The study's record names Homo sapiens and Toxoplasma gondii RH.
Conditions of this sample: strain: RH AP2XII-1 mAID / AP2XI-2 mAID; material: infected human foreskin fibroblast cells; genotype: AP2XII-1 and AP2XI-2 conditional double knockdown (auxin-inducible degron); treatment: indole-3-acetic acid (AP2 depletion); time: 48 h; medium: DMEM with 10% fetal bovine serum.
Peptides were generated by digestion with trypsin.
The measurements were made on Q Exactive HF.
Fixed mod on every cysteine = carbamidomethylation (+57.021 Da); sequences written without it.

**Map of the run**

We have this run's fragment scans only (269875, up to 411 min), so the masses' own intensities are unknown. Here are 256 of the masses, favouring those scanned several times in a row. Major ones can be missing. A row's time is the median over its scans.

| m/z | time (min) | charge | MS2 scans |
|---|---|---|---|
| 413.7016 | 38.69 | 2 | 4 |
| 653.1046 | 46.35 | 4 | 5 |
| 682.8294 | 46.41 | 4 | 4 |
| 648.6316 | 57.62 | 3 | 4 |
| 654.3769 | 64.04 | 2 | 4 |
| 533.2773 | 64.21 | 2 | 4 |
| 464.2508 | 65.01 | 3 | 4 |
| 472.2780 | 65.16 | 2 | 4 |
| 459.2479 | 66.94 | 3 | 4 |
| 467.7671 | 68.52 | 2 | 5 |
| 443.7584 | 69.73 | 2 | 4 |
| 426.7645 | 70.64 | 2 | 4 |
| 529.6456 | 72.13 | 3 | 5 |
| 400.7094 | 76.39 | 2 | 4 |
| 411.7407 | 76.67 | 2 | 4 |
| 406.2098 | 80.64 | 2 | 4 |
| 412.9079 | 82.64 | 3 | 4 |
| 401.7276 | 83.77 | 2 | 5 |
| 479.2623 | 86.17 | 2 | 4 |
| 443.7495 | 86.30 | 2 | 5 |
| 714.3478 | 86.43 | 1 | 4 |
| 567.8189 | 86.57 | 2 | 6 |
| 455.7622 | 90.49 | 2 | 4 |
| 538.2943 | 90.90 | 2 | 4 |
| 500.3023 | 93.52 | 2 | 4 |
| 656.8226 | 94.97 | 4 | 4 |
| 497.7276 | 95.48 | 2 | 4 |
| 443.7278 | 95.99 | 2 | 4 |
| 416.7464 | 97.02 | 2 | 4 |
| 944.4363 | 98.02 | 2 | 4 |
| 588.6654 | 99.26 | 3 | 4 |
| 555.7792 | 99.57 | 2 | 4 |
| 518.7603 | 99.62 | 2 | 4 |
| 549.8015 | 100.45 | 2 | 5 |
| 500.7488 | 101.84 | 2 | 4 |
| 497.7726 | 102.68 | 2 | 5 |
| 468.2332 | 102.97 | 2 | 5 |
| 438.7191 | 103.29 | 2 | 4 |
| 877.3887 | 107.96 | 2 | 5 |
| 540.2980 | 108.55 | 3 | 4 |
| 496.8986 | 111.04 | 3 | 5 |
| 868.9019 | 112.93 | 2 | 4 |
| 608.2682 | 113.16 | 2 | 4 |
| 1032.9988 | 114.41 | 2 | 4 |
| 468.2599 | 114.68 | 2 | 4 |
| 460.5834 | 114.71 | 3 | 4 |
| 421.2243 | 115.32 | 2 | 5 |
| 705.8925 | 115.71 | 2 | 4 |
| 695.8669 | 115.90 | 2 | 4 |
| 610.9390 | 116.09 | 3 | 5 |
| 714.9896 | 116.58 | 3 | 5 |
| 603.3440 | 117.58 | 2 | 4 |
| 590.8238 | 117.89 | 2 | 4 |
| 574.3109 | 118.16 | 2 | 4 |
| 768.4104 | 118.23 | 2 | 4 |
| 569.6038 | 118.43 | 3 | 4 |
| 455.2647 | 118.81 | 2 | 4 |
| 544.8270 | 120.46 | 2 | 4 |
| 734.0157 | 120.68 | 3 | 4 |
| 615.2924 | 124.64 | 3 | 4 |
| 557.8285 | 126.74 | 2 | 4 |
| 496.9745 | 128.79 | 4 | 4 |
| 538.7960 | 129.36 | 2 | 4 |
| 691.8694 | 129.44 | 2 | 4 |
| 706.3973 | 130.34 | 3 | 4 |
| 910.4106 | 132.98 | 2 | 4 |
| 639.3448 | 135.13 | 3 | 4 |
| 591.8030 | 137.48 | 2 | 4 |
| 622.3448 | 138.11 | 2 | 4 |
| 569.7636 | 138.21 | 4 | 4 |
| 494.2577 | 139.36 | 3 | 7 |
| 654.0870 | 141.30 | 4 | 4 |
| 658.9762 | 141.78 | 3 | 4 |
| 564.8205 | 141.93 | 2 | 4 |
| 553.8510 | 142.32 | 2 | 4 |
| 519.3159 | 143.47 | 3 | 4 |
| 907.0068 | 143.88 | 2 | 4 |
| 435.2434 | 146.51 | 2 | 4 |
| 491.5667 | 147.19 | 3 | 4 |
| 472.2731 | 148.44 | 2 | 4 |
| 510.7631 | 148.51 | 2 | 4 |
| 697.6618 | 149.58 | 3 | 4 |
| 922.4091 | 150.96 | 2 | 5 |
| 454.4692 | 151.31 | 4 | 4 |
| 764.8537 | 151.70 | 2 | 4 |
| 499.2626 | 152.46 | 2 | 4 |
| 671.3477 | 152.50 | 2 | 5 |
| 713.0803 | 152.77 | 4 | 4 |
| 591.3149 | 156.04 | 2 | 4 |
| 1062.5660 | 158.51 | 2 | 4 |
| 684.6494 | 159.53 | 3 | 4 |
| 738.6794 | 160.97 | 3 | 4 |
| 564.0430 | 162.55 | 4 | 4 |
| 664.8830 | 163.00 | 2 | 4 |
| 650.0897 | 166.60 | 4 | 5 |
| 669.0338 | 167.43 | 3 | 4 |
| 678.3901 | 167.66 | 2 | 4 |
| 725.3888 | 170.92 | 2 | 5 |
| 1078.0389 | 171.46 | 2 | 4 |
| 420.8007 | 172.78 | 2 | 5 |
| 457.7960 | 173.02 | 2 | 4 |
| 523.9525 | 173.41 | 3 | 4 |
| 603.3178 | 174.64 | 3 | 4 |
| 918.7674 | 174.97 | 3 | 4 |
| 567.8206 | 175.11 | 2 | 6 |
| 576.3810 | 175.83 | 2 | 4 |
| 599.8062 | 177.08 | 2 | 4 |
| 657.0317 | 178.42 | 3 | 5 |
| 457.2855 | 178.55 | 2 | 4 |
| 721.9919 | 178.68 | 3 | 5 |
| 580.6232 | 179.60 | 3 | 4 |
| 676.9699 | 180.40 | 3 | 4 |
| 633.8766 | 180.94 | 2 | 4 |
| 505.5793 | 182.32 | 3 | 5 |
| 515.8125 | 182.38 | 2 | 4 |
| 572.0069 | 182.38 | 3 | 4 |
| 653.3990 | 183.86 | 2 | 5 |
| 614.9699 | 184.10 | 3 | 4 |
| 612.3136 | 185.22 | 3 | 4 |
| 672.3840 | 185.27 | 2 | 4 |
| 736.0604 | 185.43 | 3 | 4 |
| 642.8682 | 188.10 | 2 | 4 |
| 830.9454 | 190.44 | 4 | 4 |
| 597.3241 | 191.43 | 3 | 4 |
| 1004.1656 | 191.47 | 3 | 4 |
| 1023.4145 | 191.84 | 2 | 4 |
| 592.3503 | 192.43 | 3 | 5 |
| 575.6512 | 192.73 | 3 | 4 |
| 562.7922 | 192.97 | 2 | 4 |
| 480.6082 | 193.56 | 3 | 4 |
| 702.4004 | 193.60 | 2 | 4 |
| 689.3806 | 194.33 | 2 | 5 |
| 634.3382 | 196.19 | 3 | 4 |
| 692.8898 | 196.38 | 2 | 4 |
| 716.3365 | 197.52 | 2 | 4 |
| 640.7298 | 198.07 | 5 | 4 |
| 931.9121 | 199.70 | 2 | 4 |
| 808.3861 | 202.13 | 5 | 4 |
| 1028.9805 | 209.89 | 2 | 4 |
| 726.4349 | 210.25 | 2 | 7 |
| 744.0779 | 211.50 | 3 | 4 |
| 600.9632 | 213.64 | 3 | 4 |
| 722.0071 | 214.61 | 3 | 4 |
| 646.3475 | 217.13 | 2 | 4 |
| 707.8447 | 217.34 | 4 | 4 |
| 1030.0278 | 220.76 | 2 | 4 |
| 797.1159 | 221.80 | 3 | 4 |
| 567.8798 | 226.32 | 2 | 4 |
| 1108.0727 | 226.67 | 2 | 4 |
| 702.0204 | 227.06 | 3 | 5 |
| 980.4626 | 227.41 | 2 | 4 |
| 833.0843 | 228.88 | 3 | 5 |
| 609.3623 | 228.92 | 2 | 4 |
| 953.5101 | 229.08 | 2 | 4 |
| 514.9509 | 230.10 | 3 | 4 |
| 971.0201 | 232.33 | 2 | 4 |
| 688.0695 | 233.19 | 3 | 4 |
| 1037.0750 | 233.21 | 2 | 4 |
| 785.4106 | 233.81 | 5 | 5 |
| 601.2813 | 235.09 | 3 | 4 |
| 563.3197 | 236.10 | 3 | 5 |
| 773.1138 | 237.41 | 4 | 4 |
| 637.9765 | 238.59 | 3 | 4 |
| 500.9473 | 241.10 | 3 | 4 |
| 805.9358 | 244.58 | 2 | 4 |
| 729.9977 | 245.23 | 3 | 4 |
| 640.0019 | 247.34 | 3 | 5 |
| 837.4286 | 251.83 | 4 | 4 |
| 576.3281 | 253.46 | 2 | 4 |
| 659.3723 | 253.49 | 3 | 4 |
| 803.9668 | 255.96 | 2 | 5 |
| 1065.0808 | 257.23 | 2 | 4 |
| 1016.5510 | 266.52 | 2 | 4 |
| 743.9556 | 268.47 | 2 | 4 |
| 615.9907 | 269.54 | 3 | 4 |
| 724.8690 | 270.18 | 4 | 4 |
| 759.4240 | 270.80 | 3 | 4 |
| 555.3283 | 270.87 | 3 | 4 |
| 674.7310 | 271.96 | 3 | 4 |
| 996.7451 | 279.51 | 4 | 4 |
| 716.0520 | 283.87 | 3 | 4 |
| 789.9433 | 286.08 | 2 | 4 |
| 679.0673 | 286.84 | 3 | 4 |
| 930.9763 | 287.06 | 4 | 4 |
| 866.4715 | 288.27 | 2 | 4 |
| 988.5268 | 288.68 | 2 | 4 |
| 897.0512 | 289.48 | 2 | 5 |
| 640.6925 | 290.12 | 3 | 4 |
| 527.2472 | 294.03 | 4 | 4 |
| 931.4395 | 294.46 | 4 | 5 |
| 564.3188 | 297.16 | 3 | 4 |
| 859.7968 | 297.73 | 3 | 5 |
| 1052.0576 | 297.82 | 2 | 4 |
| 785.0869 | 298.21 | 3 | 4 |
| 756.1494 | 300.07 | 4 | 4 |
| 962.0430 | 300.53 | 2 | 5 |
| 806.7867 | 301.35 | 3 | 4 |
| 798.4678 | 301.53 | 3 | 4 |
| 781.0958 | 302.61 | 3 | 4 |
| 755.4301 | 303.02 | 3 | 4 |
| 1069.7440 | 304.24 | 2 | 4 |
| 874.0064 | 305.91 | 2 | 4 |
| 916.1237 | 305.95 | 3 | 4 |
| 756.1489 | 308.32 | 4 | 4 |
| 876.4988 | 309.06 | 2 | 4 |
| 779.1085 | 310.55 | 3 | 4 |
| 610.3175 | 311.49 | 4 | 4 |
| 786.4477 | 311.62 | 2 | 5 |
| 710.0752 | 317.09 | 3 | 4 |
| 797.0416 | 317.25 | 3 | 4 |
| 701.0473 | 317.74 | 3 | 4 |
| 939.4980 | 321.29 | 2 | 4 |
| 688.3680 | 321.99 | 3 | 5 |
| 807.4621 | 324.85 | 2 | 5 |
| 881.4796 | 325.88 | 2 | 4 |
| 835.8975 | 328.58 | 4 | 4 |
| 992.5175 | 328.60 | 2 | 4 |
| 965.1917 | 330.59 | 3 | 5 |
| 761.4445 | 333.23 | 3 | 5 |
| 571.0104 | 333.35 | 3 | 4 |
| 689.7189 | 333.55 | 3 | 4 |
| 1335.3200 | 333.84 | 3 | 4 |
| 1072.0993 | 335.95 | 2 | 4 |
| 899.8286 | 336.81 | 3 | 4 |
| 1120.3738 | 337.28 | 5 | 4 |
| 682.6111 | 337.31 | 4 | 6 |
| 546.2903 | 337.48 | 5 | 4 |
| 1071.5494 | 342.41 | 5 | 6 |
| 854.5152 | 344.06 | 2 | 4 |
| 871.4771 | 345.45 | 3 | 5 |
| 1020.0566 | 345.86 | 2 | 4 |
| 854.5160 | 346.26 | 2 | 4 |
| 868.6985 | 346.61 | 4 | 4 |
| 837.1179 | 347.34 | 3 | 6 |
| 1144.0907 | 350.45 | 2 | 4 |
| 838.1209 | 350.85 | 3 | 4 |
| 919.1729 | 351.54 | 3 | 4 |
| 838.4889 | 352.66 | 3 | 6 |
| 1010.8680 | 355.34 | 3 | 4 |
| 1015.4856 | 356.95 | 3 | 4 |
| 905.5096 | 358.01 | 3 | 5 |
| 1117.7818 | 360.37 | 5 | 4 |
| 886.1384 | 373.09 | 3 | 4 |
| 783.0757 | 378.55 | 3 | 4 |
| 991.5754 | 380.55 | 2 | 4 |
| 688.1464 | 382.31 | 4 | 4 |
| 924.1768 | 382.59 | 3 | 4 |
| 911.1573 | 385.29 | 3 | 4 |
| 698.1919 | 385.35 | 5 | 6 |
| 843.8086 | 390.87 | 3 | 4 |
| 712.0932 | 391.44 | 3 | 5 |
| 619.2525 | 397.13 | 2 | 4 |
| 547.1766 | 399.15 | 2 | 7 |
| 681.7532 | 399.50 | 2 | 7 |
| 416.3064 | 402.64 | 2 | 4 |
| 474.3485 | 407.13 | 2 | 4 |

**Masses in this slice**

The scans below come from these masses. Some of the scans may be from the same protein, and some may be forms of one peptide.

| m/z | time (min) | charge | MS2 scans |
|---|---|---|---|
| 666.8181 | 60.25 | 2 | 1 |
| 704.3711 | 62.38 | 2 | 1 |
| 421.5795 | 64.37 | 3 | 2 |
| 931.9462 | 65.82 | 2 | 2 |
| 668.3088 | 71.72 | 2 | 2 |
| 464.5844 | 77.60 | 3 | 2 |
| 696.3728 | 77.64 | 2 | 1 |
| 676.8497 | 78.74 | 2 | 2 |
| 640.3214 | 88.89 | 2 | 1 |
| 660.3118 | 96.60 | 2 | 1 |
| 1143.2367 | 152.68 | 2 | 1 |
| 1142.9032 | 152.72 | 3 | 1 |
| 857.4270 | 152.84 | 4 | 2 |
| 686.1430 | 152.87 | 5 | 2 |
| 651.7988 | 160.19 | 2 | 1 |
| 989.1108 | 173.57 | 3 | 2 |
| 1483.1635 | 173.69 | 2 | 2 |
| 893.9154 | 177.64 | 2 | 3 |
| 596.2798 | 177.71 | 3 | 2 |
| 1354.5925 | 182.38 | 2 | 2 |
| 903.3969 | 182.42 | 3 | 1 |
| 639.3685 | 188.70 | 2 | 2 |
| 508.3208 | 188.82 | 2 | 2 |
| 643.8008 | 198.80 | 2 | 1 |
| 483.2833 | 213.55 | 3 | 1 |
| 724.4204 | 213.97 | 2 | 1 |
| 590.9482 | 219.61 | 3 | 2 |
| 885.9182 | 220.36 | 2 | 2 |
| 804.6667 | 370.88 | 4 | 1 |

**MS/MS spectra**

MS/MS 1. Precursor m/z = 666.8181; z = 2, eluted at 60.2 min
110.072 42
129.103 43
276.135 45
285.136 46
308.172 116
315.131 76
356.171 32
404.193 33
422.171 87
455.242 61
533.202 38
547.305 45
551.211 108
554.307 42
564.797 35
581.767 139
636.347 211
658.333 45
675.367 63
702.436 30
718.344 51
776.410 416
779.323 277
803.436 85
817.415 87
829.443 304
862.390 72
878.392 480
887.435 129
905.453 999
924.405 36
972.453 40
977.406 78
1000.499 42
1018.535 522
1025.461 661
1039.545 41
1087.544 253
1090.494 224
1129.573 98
Candidate peptides: {"VAHFVLDECDK": "99%"}
Peak annotations: 422.171 (y3), 551.211 (y4), 779.323 (y6), 878.392 (y7), 1025.461 (y8), 581.767 (y9++), 308.172 (b3), 455.242 (b4), 554.307 (b5), 129.103 (y1-H2O), 533.202 (y4-H2O), 356.171 (int. AHF), 110.072 (imm H)
Probable second peptide in the scan: ADQIETQQLMR (2+), giving 315.131 (b3), 547.305 (y4), 776.410 (y6), 905.453 (y7), 1018.535 (y8)

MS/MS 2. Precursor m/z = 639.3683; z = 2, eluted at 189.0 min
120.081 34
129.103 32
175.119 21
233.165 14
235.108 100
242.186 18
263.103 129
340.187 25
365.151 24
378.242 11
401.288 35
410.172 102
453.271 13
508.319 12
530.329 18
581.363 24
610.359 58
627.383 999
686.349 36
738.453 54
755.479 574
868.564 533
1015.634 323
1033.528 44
Candidate peptides: {"DFFLKPELLR": "99%"}
Peak annotations: 175.119 (y1), 401.288 (y3), 530.329 (y4), 627.383 (y5), 755.479 (y6), 378.242 (y6++), 868.564 (y7), 1015.634 (y8), 508.319 (y8++), 263.103 (b2), 410.172 (b3), 610.359 (y5-NH3), 738.453 (y6-NH3), 235.108 (a2), 242.186 (int. LK), 340.187 (int. PEL), 453.271 (int. PELL), 120.081 (imm F)

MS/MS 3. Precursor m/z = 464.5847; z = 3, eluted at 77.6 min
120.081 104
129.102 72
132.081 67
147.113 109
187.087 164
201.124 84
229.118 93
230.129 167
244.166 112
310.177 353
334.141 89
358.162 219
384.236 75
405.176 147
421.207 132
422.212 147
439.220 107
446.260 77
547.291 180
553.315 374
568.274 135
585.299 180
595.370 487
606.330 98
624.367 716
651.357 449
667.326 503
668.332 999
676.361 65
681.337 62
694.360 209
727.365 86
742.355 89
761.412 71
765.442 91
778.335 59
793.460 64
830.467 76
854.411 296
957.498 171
Candidate peptides: {"KDVQNIFMATPK": "90%"}
Peak annotations: 147.113 (y1), 244.166 (y2), 547.291 (y5), 694.360 (y6), 585.299 (b5), 129.102 (y1-H2O), 568.274 (b5-NH3), 120.081 (imm F)

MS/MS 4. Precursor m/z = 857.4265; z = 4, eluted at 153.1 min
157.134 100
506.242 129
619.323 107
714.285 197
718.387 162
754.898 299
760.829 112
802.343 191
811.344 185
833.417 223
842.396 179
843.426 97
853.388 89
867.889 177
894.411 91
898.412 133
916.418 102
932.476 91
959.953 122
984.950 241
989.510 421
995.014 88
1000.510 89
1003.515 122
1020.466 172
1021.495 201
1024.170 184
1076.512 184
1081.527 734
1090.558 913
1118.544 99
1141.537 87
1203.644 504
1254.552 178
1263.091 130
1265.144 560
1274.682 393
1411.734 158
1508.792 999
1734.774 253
Candidate peptides: {"AIGDAGFEHPSEVQHETIPHAITGVDVLCQAK": "99%"}
Peak annotations: 506.242 (y4), 619.323 (y5), 718.387 (y6), 833.417 (y7), 932.476 (y8), 989.510 (y9), 1090.558 (y10), 1203.644 (y11), 1274.682 (y12), 1411.734 (y13), 1508.792 (y14), 754.898 (y14++), 995.014 (y18++), 1265.144 (y23++), 1000.510 (y27+++), 1024.170 (y28+++), 1081.527 (y30+++), 898.412 (b9), 959.953 (b18++), 894.411 (b17-H2O++), 157.134 (a2)

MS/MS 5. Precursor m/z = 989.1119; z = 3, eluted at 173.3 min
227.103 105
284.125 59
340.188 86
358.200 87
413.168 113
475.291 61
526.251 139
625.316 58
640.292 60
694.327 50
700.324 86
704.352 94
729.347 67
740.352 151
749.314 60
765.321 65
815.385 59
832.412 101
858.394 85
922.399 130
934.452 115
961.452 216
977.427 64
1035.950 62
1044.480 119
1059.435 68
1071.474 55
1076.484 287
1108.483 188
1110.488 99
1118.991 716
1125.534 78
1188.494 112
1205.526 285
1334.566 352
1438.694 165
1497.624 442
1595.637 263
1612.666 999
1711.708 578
Candidate peptides: {"[Acetyl]-TTLEQNPADELVDYEEDEQNDAKEK": "99%"}
Peak annotations: 475.291 (y4), 704.352 (y6), 832.412 (y7), 961.452 (y8), 1076.484 (y9), 1205.526 (y10), 1334.566 (y11), 1497.624 (y12), 749.314 (y12++), 1612.666 (y13), 1711.708 (y14), 977.427 (y16++), 1118.991 (y19++), 358.200 (b3), 729.347 (b6), 815.385 (y7-NH3), 1188.494 (y10-NH3), 1595.637 (y13-NH3), 1110.488 (y19-NH3++), 227.103 (b2-H2O), 340.188 (b3-H2O), 284.125 (int. PAD), 413.168 (int. PADE), 526.251 (int. PADEL), 625.316 (int. PADELV)

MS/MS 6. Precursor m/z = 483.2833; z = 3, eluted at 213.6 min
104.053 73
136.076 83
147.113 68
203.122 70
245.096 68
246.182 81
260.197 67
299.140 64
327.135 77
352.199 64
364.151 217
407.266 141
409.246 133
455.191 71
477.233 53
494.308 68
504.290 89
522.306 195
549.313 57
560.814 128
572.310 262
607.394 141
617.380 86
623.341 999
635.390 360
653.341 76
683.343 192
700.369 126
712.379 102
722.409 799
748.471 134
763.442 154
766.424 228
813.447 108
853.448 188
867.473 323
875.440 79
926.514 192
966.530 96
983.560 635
Candidate peptides: {"LTLHGLLQYYVK": "99%"}
Peak annotations: 147.113 (y1), 246.182 (y2), 409.246 (y3), 572.310 (y4), 700.369 (y5), 813.447 (y6), 983.560 (y8), 560.814 (y9++), 522.306 (b5), 635.390 (b6), 748.471 (b7), 683.343 (y5-NH3), 966.530 (y8-NH3), 504.290 (b5-H2O), 617.380 (b6-H2O), 494.308 (a5), 607.394 (a6), 352.199 (int. TLH), 455.191 (int. QYY), 136.076 (imm Y)

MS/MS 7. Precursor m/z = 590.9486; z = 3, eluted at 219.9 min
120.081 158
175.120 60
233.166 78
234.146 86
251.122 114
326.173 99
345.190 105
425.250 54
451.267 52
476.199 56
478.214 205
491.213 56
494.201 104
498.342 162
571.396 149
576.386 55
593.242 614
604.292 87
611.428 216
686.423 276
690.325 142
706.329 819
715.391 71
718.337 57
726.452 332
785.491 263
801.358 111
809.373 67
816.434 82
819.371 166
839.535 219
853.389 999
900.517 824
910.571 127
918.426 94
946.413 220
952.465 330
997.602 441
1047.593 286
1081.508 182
Candidate peptides: {"FMQSPVEVFIDDESK": "99%"}
Peak annotations: 234.146 (y2), 478.214 (y4), 593.242 (y5), 706.329 (y6), 853.389 (y7), 952.465 (y8), 1081.508 (y9), 494.201 (b4), 690.325 (b6), 819.371 (b7), 918.426 (b8), 476.199 (b4-H2O), 801.358 (b7-H2O), 251.122 (a2), 326.173 (int. PVE), 491.213 (int. FIDD), 120.081 (imm F)

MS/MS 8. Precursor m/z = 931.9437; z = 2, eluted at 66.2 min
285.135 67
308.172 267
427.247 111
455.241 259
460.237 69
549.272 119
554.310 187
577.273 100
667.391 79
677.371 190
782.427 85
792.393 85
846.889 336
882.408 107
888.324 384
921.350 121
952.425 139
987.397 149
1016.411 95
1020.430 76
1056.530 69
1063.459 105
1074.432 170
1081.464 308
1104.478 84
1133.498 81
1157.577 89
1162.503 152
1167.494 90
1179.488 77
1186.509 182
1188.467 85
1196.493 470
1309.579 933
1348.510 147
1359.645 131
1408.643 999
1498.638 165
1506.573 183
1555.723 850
Against scan 1, this peptide measures about 530.25 Da heavier. Shared peaks include that scan's b3, b4 and b5. Moved by the same mass: that scan's y3 to 952.425 (y7 here), y4 to 1081.464 (y8 here), y6 to 1309.579 (y10 here), y7 to 1408.643 (y11 here), y8 to 1555.723 (y12 here).
Candidate peptides: {"VAHFVLDECDKCLEK": "99%"}
Peak annotations: 549.272 (y4), 677.371 (y5), 792.393 (y6), 952.425 (y7), 1081.464 (y8), 1196.493 (y9), 1309.579 (y10), 1408.643 (y11), 1555.723 (y12), 846.889 (y13++), 882.408 (y14++), 308.172 (b3), 455.241 (b4), 554.310 (b5), 667.391 (b6), 782.427 (b7), 1186.509 (b10), 1063.459 (y8-H2O), 427.247 (a4), 285.135 (int. HF)

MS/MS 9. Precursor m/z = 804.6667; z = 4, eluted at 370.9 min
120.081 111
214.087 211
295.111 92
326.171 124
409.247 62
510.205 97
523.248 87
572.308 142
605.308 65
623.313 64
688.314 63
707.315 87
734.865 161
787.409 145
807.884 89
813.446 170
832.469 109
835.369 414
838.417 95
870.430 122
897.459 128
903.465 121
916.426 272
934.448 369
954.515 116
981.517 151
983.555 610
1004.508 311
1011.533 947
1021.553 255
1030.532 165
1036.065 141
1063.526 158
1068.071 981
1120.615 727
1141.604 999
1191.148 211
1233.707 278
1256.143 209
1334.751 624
Compared with scan 6, this peptide measures about 1767.81 Da heavier. Shared peaks include scan 6's y3, y4, y6 and y8.
Candidate peptides: {"FM[Oxidation]QSPVEVFIDDESKLTLHGLLQYYVK": "99%"}
Peak annotations: 409.247 (y3), 572.308 (y4), 813.446 (y6), 983.555 (y8), 1120.615 (y9), 1233.707 (y10), 1334.751 (y11), 1011.533 (y17++), 1068.071 (y18++), 1141.604 (y19++), 1191.148 (y20++), 295.111 (b2), 510.205 (b4), 835.369 (b7), 934.448 (b8), 688.314 (b6-H2O), 916.426 (b8-H2O), 326.171 (int. PVE), 120.081 (imm F)

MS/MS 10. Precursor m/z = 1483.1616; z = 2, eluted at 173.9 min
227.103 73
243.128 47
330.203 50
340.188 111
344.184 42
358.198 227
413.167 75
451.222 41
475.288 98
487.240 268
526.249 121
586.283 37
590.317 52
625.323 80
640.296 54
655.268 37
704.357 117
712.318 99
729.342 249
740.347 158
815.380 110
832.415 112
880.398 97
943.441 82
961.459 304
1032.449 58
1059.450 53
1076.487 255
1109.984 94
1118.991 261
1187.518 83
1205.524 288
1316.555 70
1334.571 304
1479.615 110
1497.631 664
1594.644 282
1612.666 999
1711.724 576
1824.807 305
The same neutral mass as scan 5, at another charge. Shared peaks include that scan's y8, y9, y10, y11, y12, y13, y14 and y19++.
Candidate peptides: {"[Acetyl]-TTLEQNPADELVDYEEDEQNDAKEK": "99%"}
Peak annotations: 475.288 (y4), 590.317 (y5), 704.357 (y6), 832.415 (y7), 961.459 (y8), 1076.487 (y9), 1205.524 (y10), 1334.571 (y11), 1497.631 (y12), 1612.666 (y13), 1711.724 (y14), 1824.807 (y15), 1118.991 (y19++), 358.198 (b3), 487.240 (b4), 729.342 (b6), 943.441 (y8-H2O), 1059.450 (y9-NH3), 1187.518 (y10-H2O), 1316.555 (y11-H2O), 1479.615 (y12-H2O), 1594.644 (y13-H2O), 1109.984 (y19-H2O++), 227.103 (b2-H2O), 340.188 (b3-H2O), 712.318 (b6-NH3), 880.398 (b8-NH3), 330.203 (a3), 344.184 (int. TLE), 413.167 (int. PADE), 526.249 (int. PADEL), 625.323 (int. PADELV)

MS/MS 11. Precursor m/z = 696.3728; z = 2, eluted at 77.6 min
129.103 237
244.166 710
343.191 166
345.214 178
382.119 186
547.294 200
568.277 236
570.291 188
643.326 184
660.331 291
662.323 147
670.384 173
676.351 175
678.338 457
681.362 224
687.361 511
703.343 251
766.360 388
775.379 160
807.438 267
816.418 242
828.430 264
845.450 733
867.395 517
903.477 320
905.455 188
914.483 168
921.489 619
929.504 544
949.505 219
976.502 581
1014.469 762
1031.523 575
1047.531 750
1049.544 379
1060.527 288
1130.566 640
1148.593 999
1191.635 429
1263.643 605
Candidate peptides: {"KDVQNIFMATPK": "99%"}
Peak annotations: 244.166 (y2), 345.214 (y3), 547.294 (y5), 807.438 (y7), 921.489 (y8), 1049.544 (y9), 1263.643 (y11), 343.191 (b3), 845.450 (b7), 976.502 (b8), 1047.531 (b9), 1148.593 (b10), 129.103 (y1-H2O), 676.351 (y6-H2O), 903.477 (y8-H2O), 1031.523 (y9-H2O), 568.277 (b5-NH3), 681.362 (b6-NH3), 828.430 (b7-NH3), 1130.566 (b10-H2O), 687.361 (prec-H2O++)

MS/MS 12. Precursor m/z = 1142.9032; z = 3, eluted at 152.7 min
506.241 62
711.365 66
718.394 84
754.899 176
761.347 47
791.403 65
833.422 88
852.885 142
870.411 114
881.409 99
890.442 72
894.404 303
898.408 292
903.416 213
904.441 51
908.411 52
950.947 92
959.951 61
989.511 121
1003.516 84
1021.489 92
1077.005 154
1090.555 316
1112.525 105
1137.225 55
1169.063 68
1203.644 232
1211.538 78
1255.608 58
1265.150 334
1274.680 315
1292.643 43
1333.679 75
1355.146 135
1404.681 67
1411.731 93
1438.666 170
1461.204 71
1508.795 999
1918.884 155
The same neutral mass as scan 4, in a different charge state and at about the same time. Shared peaks include that scan's y9, y10, y11, y12, y13, y14, y14++ and y23++.
Candidate peptides: {"AIGDAGFEHPSEVQHETIPHAITGVDVLCQAK": "99%"}
Peak annotations: 506.241 (y4), 718.394 (y6), 833.422 (y7), 989.511 (y9), 1090.555 (y10), 1203.644 (y11), 1274.680 (y12), 1411.731 (y13), 1508.795 (y14), 754.899 (y14++), 1265.150 (y23++), 1333.679 (y24++), 761.347 (b8), 898.408 (b9), 1211.538 (b12), 1438.666 (b14), 852.885 (b16++), 903.416 (b17++), 1918.884 (b18), 959.951 (b18++), 1077.005 (b20++), 1112.525 (b21++), 1169.063 (b22++), 1355.146 (b26++), 1404.681 (b27++), 894.404 (b17-H2O++), 950.947 (b18-H2O++), 870.411 (a9), 1137.225 (prec-NH3+++)

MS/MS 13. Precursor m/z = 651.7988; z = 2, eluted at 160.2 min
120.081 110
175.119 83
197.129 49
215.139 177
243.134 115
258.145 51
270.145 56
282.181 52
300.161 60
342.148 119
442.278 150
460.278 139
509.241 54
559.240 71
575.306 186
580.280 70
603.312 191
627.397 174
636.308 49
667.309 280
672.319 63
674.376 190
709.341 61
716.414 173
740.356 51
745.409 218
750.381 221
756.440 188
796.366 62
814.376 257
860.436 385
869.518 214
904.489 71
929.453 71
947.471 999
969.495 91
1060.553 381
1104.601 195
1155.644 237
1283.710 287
Candidate peptides: {"[Gln->pyro-Glu]-QVMFFSATM[Oxidation]NK": "90%"}
Peak annotations: 509.241 (y4), 580.280 (y5), 667.309 (y6), 814.376 (y7), 342.148 (b3), 603.312 (y6-CH4SO), 750.381 (y7-CH4SO), 796.366 (y7-H2O), 120.081 (imm F)
Probable second peptide in the scan: LSVLSGLGAGTQLEGKPLGR (3+), giving 175.119 (y1), 442.278 (y4), 627.397 (y6), 756.440 (y7), 869.518 (y8), 1155.644 (y11), 1283.710 (y13)

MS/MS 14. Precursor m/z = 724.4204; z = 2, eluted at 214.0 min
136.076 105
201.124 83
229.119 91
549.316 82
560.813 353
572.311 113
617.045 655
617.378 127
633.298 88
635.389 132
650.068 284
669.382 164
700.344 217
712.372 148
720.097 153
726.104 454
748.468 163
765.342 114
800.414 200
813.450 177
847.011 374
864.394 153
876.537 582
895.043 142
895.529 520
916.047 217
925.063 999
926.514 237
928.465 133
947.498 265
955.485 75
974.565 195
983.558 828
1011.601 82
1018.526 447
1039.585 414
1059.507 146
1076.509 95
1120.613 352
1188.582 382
Same neutral mass as scan 6, in a different charge state and at about the same time. Recurring here: that scan's b6, b7, y4, y6, y8 and y9++.
Candidate peptides: {"LTLHGLLQYYVK": "99%"}
Peak annotations: 572.311 (y4), 813.450 (y6), 983.558 (y8), 1120.613 (y9), 560.813 (y9++), 635.389 (b6), 748.468 (b7), 876.537 (b8), 1039.585 (b9), 617.378 (b6-H2O), 1011.601 (a9), 136.076 (imm Y)

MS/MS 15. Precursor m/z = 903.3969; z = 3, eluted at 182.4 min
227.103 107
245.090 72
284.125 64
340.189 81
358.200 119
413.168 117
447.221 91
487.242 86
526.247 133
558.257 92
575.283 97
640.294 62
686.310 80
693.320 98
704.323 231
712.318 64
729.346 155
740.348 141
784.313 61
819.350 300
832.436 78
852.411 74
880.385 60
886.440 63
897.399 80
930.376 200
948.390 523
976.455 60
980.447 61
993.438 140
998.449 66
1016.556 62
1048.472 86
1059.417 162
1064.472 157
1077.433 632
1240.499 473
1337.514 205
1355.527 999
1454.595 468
Against scan 10, the neutral mass is about 257.14 Da lighter. Shared peaks include that scan's b3, b4 and b6. Shifted by that mass: that scan's y6 to 447.221 (y4 here), y7 to 575.283 (y5 here), y8 to 704.323 (y6 here), y9 to 819.350 (y7 here), y10 to 948.390 (y8 here).
Candidate peptides: {"[Acetyl]-TTLEQNPADELVDYEEDEQNDAK": "99%"}
Peak annotations: 447.221 (y4), 575.283 (y5), 704.323 (y6), 819.350 (y7), 948.390 (y8), 1077.433 (y9), 1240.499 (y10), 1355.527 (y11), 1454.595 (y12), 358.200 (b3), 487.242 (b4), 729.346 (b6), 558.257 (y5-NH3), 686.310 (y6-H2O), 930.376 (y8-H2O), 1059.417 (y9-H2O), 1337.514 (y11-H2O), 227.103 (b2-H2O), 340.189 (b3-H2O), 712.318 (b6-NH3), 897.399 (prec-H2O+++), 284.125 (int. PAD), 413.168 (int. PADE)

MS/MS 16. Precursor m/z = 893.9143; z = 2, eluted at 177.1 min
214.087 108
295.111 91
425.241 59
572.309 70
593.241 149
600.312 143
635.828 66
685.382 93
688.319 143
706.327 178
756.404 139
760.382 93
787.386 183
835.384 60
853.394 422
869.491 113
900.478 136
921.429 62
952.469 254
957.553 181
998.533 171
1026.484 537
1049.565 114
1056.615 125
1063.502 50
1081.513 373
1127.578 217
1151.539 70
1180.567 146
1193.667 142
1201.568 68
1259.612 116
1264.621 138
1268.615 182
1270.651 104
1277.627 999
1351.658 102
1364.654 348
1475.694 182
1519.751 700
Compared with scan 7, the neutral mass is about 15.99 Da heavier. Recurring here: that scan's y5, y7 and y8. Moved by the same mass: that scan's b6 to 706.327.
Candidate peptides: {"FM[Oxidation]QSPVEVFIDDESK": "99%"}
Peak annotations: 593.241 (y5), 853.394 (y7), 952.469 (y8), 1180.567 (y10), 1277.627 (y11), 1364.654 (y12), 295.111 (b2), 706.327 (b6), 1081.513 (b9), 835.384 (y7-H2O), 1259.612 (y11-H2O), 1475.694 (y13-NH3), 688.319 (b6-H2O), 1063.502 (b9-H2O), 425.241 (int. PVEV), 572.309 (int. PVEVF)

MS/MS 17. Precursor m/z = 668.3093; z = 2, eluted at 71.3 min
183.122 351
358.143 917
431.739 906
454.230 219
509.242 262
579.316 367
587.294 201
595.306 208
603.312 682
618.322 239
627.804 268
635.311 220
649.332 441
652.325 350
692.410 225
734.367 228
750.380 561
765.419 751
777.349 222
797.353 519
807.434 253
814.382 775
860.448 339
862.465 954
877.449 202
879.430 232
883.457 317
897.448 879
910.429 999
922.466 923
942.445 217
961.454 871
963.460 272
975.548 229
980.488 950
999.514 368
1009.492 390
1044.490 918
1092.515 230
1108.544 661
Candidate peptides: {"QVM[Oxidation]FFSATM[Oxidation]NK": "90%"}
Peak annotations: 509.242 (y4), 814.382 (y7), 961.454 (y8), 603.312 (y6-CH4SO), 750.380 (y7-CH4SO), 797.353 (y7-NH3), 897.448 (y8-CH4SO), 358.143 (b3-NH3), 910.429 (b8-H2O)

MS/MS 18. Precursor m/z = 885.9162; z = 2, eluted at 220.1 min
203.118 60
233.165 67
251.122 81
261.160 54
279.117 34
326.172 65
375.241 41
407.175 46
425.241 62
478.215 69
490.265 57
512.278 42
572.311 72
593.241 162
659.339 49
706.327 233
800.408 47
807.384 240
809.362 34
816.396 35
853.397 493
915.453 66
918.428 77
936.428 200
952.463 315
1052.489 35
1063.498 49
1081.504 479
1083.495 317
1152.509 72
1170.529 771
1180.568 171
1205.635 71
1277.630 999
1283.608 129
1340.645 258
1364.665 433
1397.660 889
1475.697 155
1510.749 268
The same neutral mass as scan 7, at another charge and at about the same time. Shared peaks include scan 7's y4, y5, y6, y7, y8 and y9.
Candidate peptides: {"FMQSPVEVFIDDESK": "99%"}
Peak annotations: 478.215 (y4), 593.241 (y5), 706.327 (y6), 853.397 (y7), 952.463 (y8), 1081.504 (y9), 1180.568 (y10), 1277.630 (y11), 1364.665 (y12), 279.117 (b2), 407.175 (b3), 1063.498 (y9-H2O), 1475.697 (y13-NH3), 251.122 (a2), 233.165 (int. FI-CO), 261.160 (int. FI), 326.172 (int. PVE), 425.241 (int. PVEV), 572.311 (int. PVEVF)

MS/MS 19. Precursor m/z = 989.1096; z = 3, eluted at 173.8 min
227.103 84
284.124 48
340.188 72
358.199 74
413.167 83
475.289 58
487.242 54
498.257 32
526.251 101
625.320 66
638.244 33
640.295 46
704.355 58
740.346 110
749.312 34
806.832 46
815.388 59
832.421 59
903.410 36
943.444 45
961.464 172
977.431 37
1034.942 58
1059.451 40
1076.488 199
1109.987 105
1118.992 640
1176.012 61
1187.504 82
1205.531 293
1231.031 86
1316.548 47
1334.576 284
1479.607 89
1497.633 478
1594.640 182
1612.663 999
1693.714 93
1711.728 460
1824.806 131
Same neutral mass as scan 10, at another charge and at about the same time. Shared peaks include scan 10's y9, y10, y11, y12, y13, y14, y15 and y19++.
Candidate peptides: {"[Acetyl]-TTLEQNPADELVDYEEDEQNDAKEK": "99%"}
Peak annotations: 475.289 (y4), 704.355 (y6), 832.421 (y7), 961.464 (y8), 1076.488 (y9), 1205.531 (y10), 1334.576 (y11), 1497.633 (y12), 749.312 (y12++), 1612.663 (y13), 806.832 (y13++), 1711.728 (y14), 1824.806 (y15), 977.431 (y16++), 1034.942 (y17++), 1118.992 (y19++), 1176.012 (y20++), 358.199 (b3), 487.242 (b4), 815.388 (y7-NH3), 943.444 (y8-H2O), 1059.451 (y9-NH3), 1187.504 (y10-H2O), 1316.548 (y11-H2O), 1479.607 (y12-H2O), 1594.640 (y13-H2O), 1693.714 (y14-H2O), 1109.987 (y19-H2O++), 1231.031 (y21-H2O++), 227.103 (b2-H2O), 340.188 (b3-H2O), 284.124 (int. PAD), 413.167 (int. PADE), 526.251 (int. PADEL), 625.320 (int. PADELV)

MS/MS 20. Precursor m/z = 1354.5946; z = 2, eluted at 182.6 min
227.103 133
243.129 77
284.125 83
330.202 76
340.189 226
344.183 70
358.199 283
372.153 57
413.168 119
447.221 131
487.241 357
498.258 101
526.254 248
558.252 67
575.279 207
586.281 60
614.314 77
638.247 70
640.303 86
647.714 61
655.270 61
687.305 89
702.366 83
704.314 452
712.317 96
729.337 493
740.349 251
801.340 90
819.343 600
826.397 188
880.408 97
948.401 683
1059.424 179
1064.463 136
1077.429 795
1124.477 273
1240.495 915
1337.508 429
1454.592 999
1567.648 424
The same neutral mass as scan 15, at another charge and at about the same time. Recurring here: that scan's y4, y5, y6, y7, y8, y9, y10 and y12.
Candidate peptides: {"[Acetyl]-TTLEQNPADELVDYEEDEQNDAK": "99%"}
Peak annotations: 447.221 (y4), 575.279 (y5), 704.314 (y6), 819.343 (y7), 948.401 (y8), 1077.429 (y9), 1240.495 (y10), 1454.592 (y12), 1567.648 (y13), 358.199 (b3), 487.241 (b4), 729.337 (b6), 826.397 (b7), 558.252 (y5-NH3), 687.305 (y6-NH3), 801.340 (y7-H2O), 1059.424 (y9-H2O), 1337.508 (y11-H2O), 227.103 (b2-H2O), 340.189 (b3-H2O), 712.317 (b6-NH3), 880.408 (b8-NH3), 1124.477 (b10-NH3), 330.202 (a3), 284.125 (int. PAD), 344.183 (int. TLE), 372.153 (int. EQN), 413.168 (int. PADE), 526.254 (int. PADEL)

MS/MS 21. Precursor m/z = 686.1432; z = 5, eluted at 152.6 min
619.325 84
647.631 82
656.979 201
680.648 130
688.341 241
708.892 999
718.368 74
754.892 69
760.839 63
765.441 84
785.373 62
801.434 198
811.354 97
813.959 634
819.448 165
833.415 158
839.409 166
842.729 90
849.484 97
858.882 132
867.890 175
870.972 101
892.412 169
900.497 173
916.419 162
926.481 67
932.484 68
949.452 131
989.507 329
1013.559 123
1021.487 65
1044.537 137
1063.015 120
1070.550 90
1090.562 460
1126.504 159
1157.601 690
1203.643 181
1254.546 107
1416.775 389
The same neutral mass as scan 4, at another charge and at about the same time. Shared peaks include scan 4's y5, y7, y8, y9, y10, y11 and y14++.
Candidate peptides: {"AIGDAGFEHPSEVQHETIPHAITGVDVLCQAK": "90%"}
Peak annotations: 619.325 (y5), 833.415 (y7), 932.484 (y8), 989.507 (y9), 1090.562 (y10), 1203.643 (y11), 754.892 (y14++), 926.481 (y17++)

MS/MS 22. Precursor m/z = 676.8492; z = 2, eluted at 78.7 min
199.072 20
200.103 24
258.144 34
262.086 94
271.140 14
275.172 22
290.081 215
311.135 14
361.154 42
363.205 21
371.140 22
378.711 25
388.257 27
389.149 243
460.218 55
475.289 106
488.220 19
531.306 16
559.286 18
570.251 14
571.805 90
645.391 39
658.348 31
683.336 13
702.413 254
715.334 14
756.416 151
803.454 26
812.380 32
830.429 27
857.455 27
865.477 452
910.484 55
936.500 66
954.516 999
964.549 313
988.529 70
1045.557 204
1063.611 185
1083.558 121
Candidate peptides: {"CEVVYGGISIQK": "99%"}
Peak annotations: 275.172 (y2), 388.257 (y3), 475.289 (y4), 645.391 (y6), 702.413 (y7), 865.477 (y8), 964.549 (y9), 1063.611 (y10), 290.081 (b2), 389.149 (b3), 488.220 (b4), 258.144 (y2-NH3), 371.140 (b3-H2O), 262.086 (a2), 361.154 (a3)
Probable second peptide in the scan: AGAAEPTPQWLGR (2+), giving 200.103 (b3), 271.140 (b4), 531.306 (y4), 756.416 (y6), 954.516 (y8), 1083.558 (y9)

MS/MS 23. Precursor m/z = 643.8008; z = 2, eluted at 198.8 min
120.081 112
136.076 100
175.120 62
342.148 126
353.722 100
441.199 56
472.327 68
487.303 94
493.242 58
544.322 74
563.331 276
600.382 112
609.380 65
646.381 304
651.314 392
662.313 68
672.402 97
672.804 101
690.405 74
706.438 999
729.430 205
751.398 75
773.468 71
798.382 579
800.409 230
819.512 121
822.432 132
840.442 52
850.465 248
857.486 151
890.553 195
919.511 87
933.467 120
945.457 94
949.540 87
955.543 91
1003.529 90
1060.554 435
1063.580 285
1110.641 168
Compared with scan 13, this peptide measures about 16.00 Da lighter. The peaks in common include scan 13's b3. Shifted by that mass: scan 13's y4 to 493.242, y6 to 651.314, y7 to 798.382.
Candidate peptides: {"[Gln->pyro-Glu]-QVMFFSATMNK": "90%"}
Peak annotations: 493.242 (y4), 651.314 (y6), 798.382 (y7), 945.457 (y8), 342.148 (b3), 120.081 (imm F)

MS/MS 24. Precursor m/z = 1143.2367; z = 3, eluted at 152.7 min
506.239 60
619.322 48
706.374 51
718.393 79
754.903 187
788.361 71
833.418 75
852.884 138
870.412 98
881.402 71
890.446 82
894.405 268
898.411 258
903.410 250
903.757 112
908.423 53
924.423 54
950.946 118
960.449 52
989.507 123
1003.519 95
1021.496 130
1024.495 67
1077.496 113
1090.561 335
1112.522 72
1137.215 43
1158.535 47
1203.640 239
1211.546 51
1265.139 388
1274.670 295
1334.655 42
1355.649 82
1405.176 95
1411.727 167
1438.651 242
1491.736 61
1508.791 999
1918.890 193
Candidate peptides: {"AIGDAGFEHPSEVQHETIPHAITGVDVLCQAK via the M+1 peak": "99%"}
Peak annotations: 506.239 (y4), 619.322 (y5), 718.393 (y6), 833.418 (y7), 989.507 (y9), 1090.561 (y10), 1203.640 (y11), 1274.670 (y12), 1411.727 (y13), 706.374 (y13++), 1508.791 (y14), 754.903 (y14++), 1265.139 (y23++), 898.411 (b9), 1211.546 (b12), 1438.651 (b14), 788.361 (b15++), 852.884 (b16++), 903.410 (b17++), 1918.890 (b18), 1112.522 (b21++), 894.405 (b17-H2O++), 950.946 (b18-H2O++), 870.412 (a9), 1137.215 (prec-NH3+++)

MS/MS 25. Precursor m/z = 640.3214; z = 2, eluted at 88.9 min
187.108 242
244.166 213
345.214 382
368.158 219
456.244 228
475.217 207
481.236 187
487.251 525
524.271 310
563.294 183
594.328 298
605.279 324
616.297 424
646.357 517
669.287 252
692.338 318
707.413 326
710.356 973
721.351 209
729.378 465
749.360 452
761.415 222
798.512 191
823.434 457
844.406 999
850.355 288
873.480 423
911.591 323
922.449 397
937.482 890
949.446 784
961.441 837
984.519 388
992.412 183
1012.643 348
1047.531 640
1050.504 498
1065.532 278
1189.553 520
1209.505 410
Candidate peptides: {"DVQNIFM[Oxidation]ATPK": "99%"}
Peak annotations: 244.166 (y2), 345.214 (y3), 710.356 (y6), 823.434 (y7), 937.482 (y8), 1065.532 (y9), 646.357 (y6-CH4SO), 692.338 (y6-H2O), 873.480 (y8-CH4SO), 1047.531 (y9-H2O), 524.271 (y9-H2O++), 187.108 (a2)

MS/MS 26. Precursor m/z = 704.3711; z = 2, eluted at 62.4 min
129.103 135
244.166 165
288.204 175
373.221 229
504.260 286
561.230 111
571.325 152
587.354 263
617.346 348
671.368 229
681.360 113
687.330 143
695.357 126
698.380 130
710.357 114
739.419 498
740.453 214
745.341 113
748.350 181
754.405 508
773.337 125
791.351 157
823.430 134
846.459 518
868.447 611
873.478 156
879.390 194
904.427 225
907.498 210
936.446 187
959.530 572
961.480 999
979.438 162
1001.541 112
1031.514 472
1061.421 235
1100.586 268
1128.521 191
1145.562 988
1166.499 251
Against scan 25, the neutral mass is about 128.10 Da heavier. Recurring here: scan 25's y2, y6 and y7.
Candidate peptides: {"KDVQNIFM[Oxidation]ATPK": "90%"}
Peak annotations: 244.166 (y2), 710.357 (y6), 823.430 (y7), 698.380 (b6), 129.103 (y1-H2O), 873.478 (y8-CH4SO), 1001.541 (y9-CH4SO), 681.360 (b6-NH3), 695.357 (prec-H2O++)

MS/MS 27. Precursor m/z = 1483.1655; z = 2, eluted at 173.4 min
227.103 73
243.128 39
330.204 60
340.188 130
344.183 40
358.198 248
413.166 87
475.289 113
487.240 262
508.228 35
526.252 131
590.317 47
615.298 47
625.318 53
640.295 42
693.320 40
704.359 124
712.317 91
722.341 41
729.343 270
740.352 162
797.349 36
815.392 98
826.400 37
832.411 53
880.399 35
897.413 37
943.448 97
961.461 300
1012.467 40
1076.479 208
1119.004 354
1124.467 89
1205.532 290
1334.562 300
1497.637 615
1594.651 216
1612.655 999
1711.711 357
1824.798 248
Same neutral mass as scan 5, in a different charge state and at about the same time. Recurring here: that scan's y8, y9, y10, y11, y12, y13, y14 and y19++.
Candidate peptides: {"[Acetyl]-TTLEQNPADELVDYEEDEQNDAKEK": "99%"}
Peak annotations: 475.289 (y4), 590.317 (y5), 704.359 (y6), 832.411 (y7), 961.461 (y8), 1076.479 (y9), 1205.532 (y10), 1334.562 (y11), 1497.637 (y12), 1612.655 (y13), 1711.711 (y14), 1824.798 (y15), 1119.004 (y19++), 358.198 (b3), 487.240 (b4), 615.298 (b5), 729.343 (b6), 826.400 (b7), 1012.467 (b9), 815.392 (y7-NH3), 943.448 (y8-H2O), 1594.651 (y13-H2O), 227.103 (b2-H2O), 340.188 (b3-H2O), 712.317 (b6-NH3), 880.399 (b8-NH3), 1124.467 (b10-NH3), 330.204 (a3), 344.183 (int. TLE), 413.166 (int. PADE), 526.252 (int. PADEL), 625.318 (int. PADELV)

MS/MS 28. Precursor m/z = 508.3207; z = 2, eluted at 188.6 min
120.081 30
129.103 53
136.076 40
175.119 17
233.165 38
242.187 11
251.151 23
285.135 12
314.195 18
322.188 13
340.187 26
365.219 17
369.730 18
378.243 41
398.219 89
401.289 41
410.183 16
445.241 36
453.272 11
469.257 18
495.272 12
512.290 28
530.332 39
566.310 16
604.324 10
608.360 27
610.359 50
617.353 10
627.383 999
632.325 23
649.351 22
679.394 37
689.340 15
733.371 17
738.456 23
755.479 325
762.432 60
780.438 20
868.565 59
Relative to scan 2, this peptide measures about 262.10 Da lighter. Recurring here: that scan's y1, y3, y4, y5, y6, y6++ and y7.
Candidate peptides: {"FLKPELLR": "99%"}
Peak annotations: 175.119 (y1), 401.289 (y3), 530.332 (y4), 627.383 (y5), 314.195 (y5++), 755.479 (y6), 378.243 (y6++), 868.565 (y7), 610.359 (y5-NH3), 738.456 (y6-NH3), 369.730 (y6-NH3++), 233.165 (a2), 242.187 (int. LK), 340.187 (int. PEL), 453.272 (int. PELL), 120.081 (imm F)

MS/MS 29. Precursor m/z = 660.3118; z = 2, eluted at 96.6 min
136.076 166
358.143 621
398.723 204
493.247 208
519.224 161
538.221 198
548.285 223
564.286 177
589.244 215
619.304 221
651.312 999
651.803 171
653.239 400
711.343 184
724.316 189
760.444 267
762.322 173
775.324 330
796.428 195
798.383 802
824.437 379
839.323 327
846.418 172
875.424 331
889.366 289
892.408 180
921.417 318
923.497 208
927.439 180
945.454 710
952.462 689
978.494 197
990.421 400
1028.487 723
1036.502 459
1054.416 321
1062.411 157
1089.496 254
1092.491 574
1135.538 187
Relative to scan 17, the neutral mass is about 16.00 Da lighter. Moved by the same mass: scan 17's y4 to 493.247, y7 to 798.383, y8 to 945.454.
Candidate peptides: {"QVM[Oxidation]FFSATMNK": "99%"}
Peak annotations: 493.247 (y4), 564.286 (y5), 651.312 (y6), 798.383 (y7), 945.454 (y8), 1092.491 (y9), 927.439 (y8-H2O), 1028.487 (y9-CH4SO), 358.143 (b3-NH3), 651.803 (prec-NH3++)

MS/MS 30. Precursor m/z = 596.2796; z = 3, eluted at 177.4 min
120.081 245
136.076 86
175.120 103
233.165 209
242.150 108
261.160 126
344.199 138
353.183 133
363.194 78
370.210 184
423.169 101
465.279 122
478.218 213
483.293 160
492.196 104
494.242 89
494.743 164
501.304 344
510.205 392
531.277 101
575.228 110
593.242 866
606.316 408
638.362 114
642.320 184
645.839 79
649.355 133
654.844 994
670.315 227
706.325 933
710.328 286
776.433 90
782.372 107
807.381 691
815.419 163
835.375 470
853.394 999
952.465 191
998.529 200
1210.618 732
The same neutral mass as scan 16, at another charge and at about the same time. The peaks in common include scan 16's b6, y5, y7 and y8.
Candidate peptides: {"FM[Oxidation]QSPVEVFIDDESK": "99%"}
Peak annotations: 363.194 (y3), 478.218 (y4), 593.242 (y5), 853.394 (y7), 952.465 (y8), 423.169 (b3), 510.205 (b4), 706.325 (b6), 835.375 (b7), 575.228 (y5-H2O), 492.196 (b4-H2O), 233.165 (int. FI-CO), 261.160 (int. FI), 120.081 (imm F)

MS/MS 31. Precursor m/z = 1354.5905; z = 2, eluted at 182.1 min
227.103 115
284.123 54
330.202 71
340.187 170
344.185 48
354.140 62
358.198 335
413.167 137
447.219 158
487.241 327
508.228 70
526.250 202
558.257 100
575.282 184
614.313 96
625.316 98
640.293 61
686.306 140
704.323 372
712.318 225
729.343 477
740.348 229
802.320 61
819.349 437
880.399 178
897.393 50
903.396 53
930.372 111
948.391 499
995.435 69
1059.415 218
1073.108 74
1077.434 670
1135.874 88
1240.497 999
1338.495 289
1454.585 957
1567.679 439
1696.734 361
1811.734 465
The same neutral mass as scan 15, at another charge and at about the same time. Recurring here: that scan's y4, y5, y6, y7, y8, y9, y10 and y12.
Candidate peptides: {"[Acetyl]-TTLEQNPADELVDYEEDEQNDAK": "99%"}
Peak annotations: 447.219 (y4), 575.282 (y5), 704.323 (y6), 819.349 (y7), 948.391 (y8), 1077.434 (y9), 1240.497 (y10), 1454.585 (y12), 1567.679 (y13), 1696.734 (y14), 1811.734 (y15), 358.198 (b3), 487.241 (b4), 729.343 (b6), 558.257 (y5-NH3), 686.306 (y6-H2O), 802.320 (y7-NH3), 1059.415 (y9-H2O), 1338.495 (y11-NH3), 227.103 (b2-H2O), 340.187 (b3-H2O), 712.318 (b6-NH3), 880.399 (b8-NH3), 995.435 (b9-NH3), 330.202 (a3), 284.123 (int. PAD), 344.185 (int. TLE), 413.167 (int. PADE), 526.250 (int. PADEL), 625.316 (int. PADELV)

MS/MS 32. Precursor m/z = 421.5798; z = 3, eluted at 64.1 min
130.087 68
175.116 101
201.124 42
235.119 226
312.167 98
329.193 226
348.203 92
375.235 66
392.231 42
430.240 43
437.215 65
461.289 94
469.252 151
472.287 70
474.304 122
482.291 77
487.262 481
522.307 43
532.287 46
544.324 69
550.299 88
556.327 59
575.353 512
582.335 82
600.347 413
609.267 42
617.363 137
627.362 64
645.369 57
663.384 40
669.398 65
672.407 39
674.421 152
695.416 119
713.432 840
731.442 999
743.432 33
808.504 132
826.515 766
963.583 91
Candidate peptides: {"TTPHILIGTPGR": "99%"}
Peak annotations: 329.193 (y3), 430.240 (y4), 487.262 (y5), 600.347 (y6), 713.432 (y7), 826.515 (y8), 963.583 (y9), 482.291 (y9++), 437.215 (b4), 550.299 (b5), 663.384 (b6), 312.167 (y3-NH3), 469.252 (y5-H2O), 582.335 (y6-H2O), 695.416 (y7-H2O), 808.504 (y8-H2O), 522.307 (y10-NH3++), 532.287 (b5-H2O), 645.369 (b6-H2O), 235.119 (int. PH), 348.203 (int. PHI), 461.289 (int. PHIL)

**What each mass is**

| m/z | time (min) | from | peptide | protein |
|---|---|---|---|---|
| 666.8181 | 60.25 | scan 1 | VAHFVLDECDK | RNA helicase (B9Q0C6) |
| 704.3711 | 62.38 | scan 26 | KDVQNIFM[Oxidation]ATPK | RNA helicase (B9Q0C6) |
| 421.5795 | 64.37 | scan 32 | TTPHILIGTPGR | RNA helicase (B9Q0C6) |
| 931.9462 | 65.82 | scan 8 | VAHFVLDECDKCLEK | RNA helicase (B9Q0C6) |
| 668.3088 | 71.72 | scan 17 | QVM[Oxidation]FFSATM[Oxidation]NK | RNA helicase (B9Q0C6) |
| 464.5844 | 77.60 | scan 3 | KDVQNIFMATPK | RNA helicase (B9Q0C6) |
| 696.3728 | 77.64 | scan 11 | KDVQNIFMATPK | RNA helicase (B9Q0C6) |
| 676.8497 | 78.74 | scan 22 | CEVVYGGISIQK | RNA helicase (B9Q0C6) |
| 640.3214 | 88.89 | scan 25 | DVQNIFM[Oxidation]ATPK | RNA helicase (B9Q0C6) |
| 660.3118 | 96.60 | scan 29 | QVM[Oxidation]FFSATMNK | RNA helicase (B9Q0C6) |
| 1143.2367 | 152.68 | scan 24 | AIGDAGFEHPSEVQHETIPHAITGVDVLCQAK via the M+1 peak | RNA helicase (B9Q0C6) |
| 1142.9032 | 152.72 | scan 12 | AIGDAGFEHPSEVQHETIPHAITGVDVLCQAK | RNA helicase (B9Q0C6) |
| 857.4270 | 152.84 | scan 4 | AIGDAGFEHPSEVQHETIPHAITGVDVLCQAK | RNA helicase (B9Q0C6) |
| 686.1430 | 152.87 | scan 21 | AIGDAGFEHPSEVQHETIPHAITGVDVLCQAK | RNA helicase (B9Q0C6) |
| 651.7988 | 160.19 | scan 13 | [Gln->pyro-Glu]-QVMFFSATM[Oxidation]NK | RNA helicase (B9Q0C6) |
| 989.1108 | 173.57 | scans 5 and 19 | [Acetyl]-TTLEQNPADELVDYEEDEQNDAKEK | RNA helicase (B9Q0C6) |
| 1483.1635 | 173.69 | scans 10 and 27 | [Acetyl]-TTLEQNPADELVDYEEDEQNDAKEK | RNA helicase (B9Q0C6) |
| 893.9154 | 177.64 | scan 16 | FM[Oxidation]QSPVEVFIDDESK | RNA helicase (B9Q0C6) |
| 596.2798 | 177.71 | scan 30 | FM[Oxidation]QSPVEVFIDDESK | RNA helicase (B9Q0C6) |
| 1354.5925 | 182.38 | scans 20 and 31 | [Acetyl]-TTLEQNPADELVDYEEDEQNDAK | RNA helicase (B9Q0C6) |
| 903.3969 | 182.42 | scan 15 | [Acetyl]-TTLEQNPADELVDYEEDEQNDAK | RNA helicase (B9Q0C6) |
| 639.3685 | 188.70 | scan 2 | DFFLKPELLR | RNA helicase (B9Q0C6) |
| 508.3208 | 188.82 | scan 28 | FLKPELLR | RNA helicase (B9Q0C6) |
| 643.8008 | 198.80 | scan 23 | [Gln->pyro-Glu]-QVMFFSATMNK | RNA helicase (B9Q0C6) |
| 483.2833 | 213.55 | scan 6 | LTLHGLLQYYVK | RNA helicase (B9Q0C6) |
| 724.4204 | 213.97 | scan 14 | LTLHGLLQYYVK | RNA helicase (B9Q0C6) |
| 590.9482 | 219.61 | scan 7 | FMQSPVEVFIDDESK | RNA helicase (B9Q0C6) |
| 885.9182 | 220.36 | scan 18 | FMQSPVEVFIDDESK | RNA helicase (B9Q0C6) |
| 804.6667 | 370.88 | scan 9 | FM[Oxidation]QSPVEVFIDDESKLTLHGLLQYYVK | RNA helicase (B9Q0C6) |

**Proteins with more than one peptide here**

- Scans 1, 2, 3, 4, 5, 6, 7, 8, 9, 10, 11, 12, 13, 14, 15, 16, 17, 18, 19, 20, 21, 22, 23, 24, 25, 26, 27, 28, 29, 30, 31 and 32: 15 peptides of RNA helicase (BN1205_037430, B9Q0C6, Toxoplasma gondii). These scans cover residues 2-26, 48-89, 151-162, 172-183, 198-212, 217-228, 231-241 and 250-276 of its 434 residues.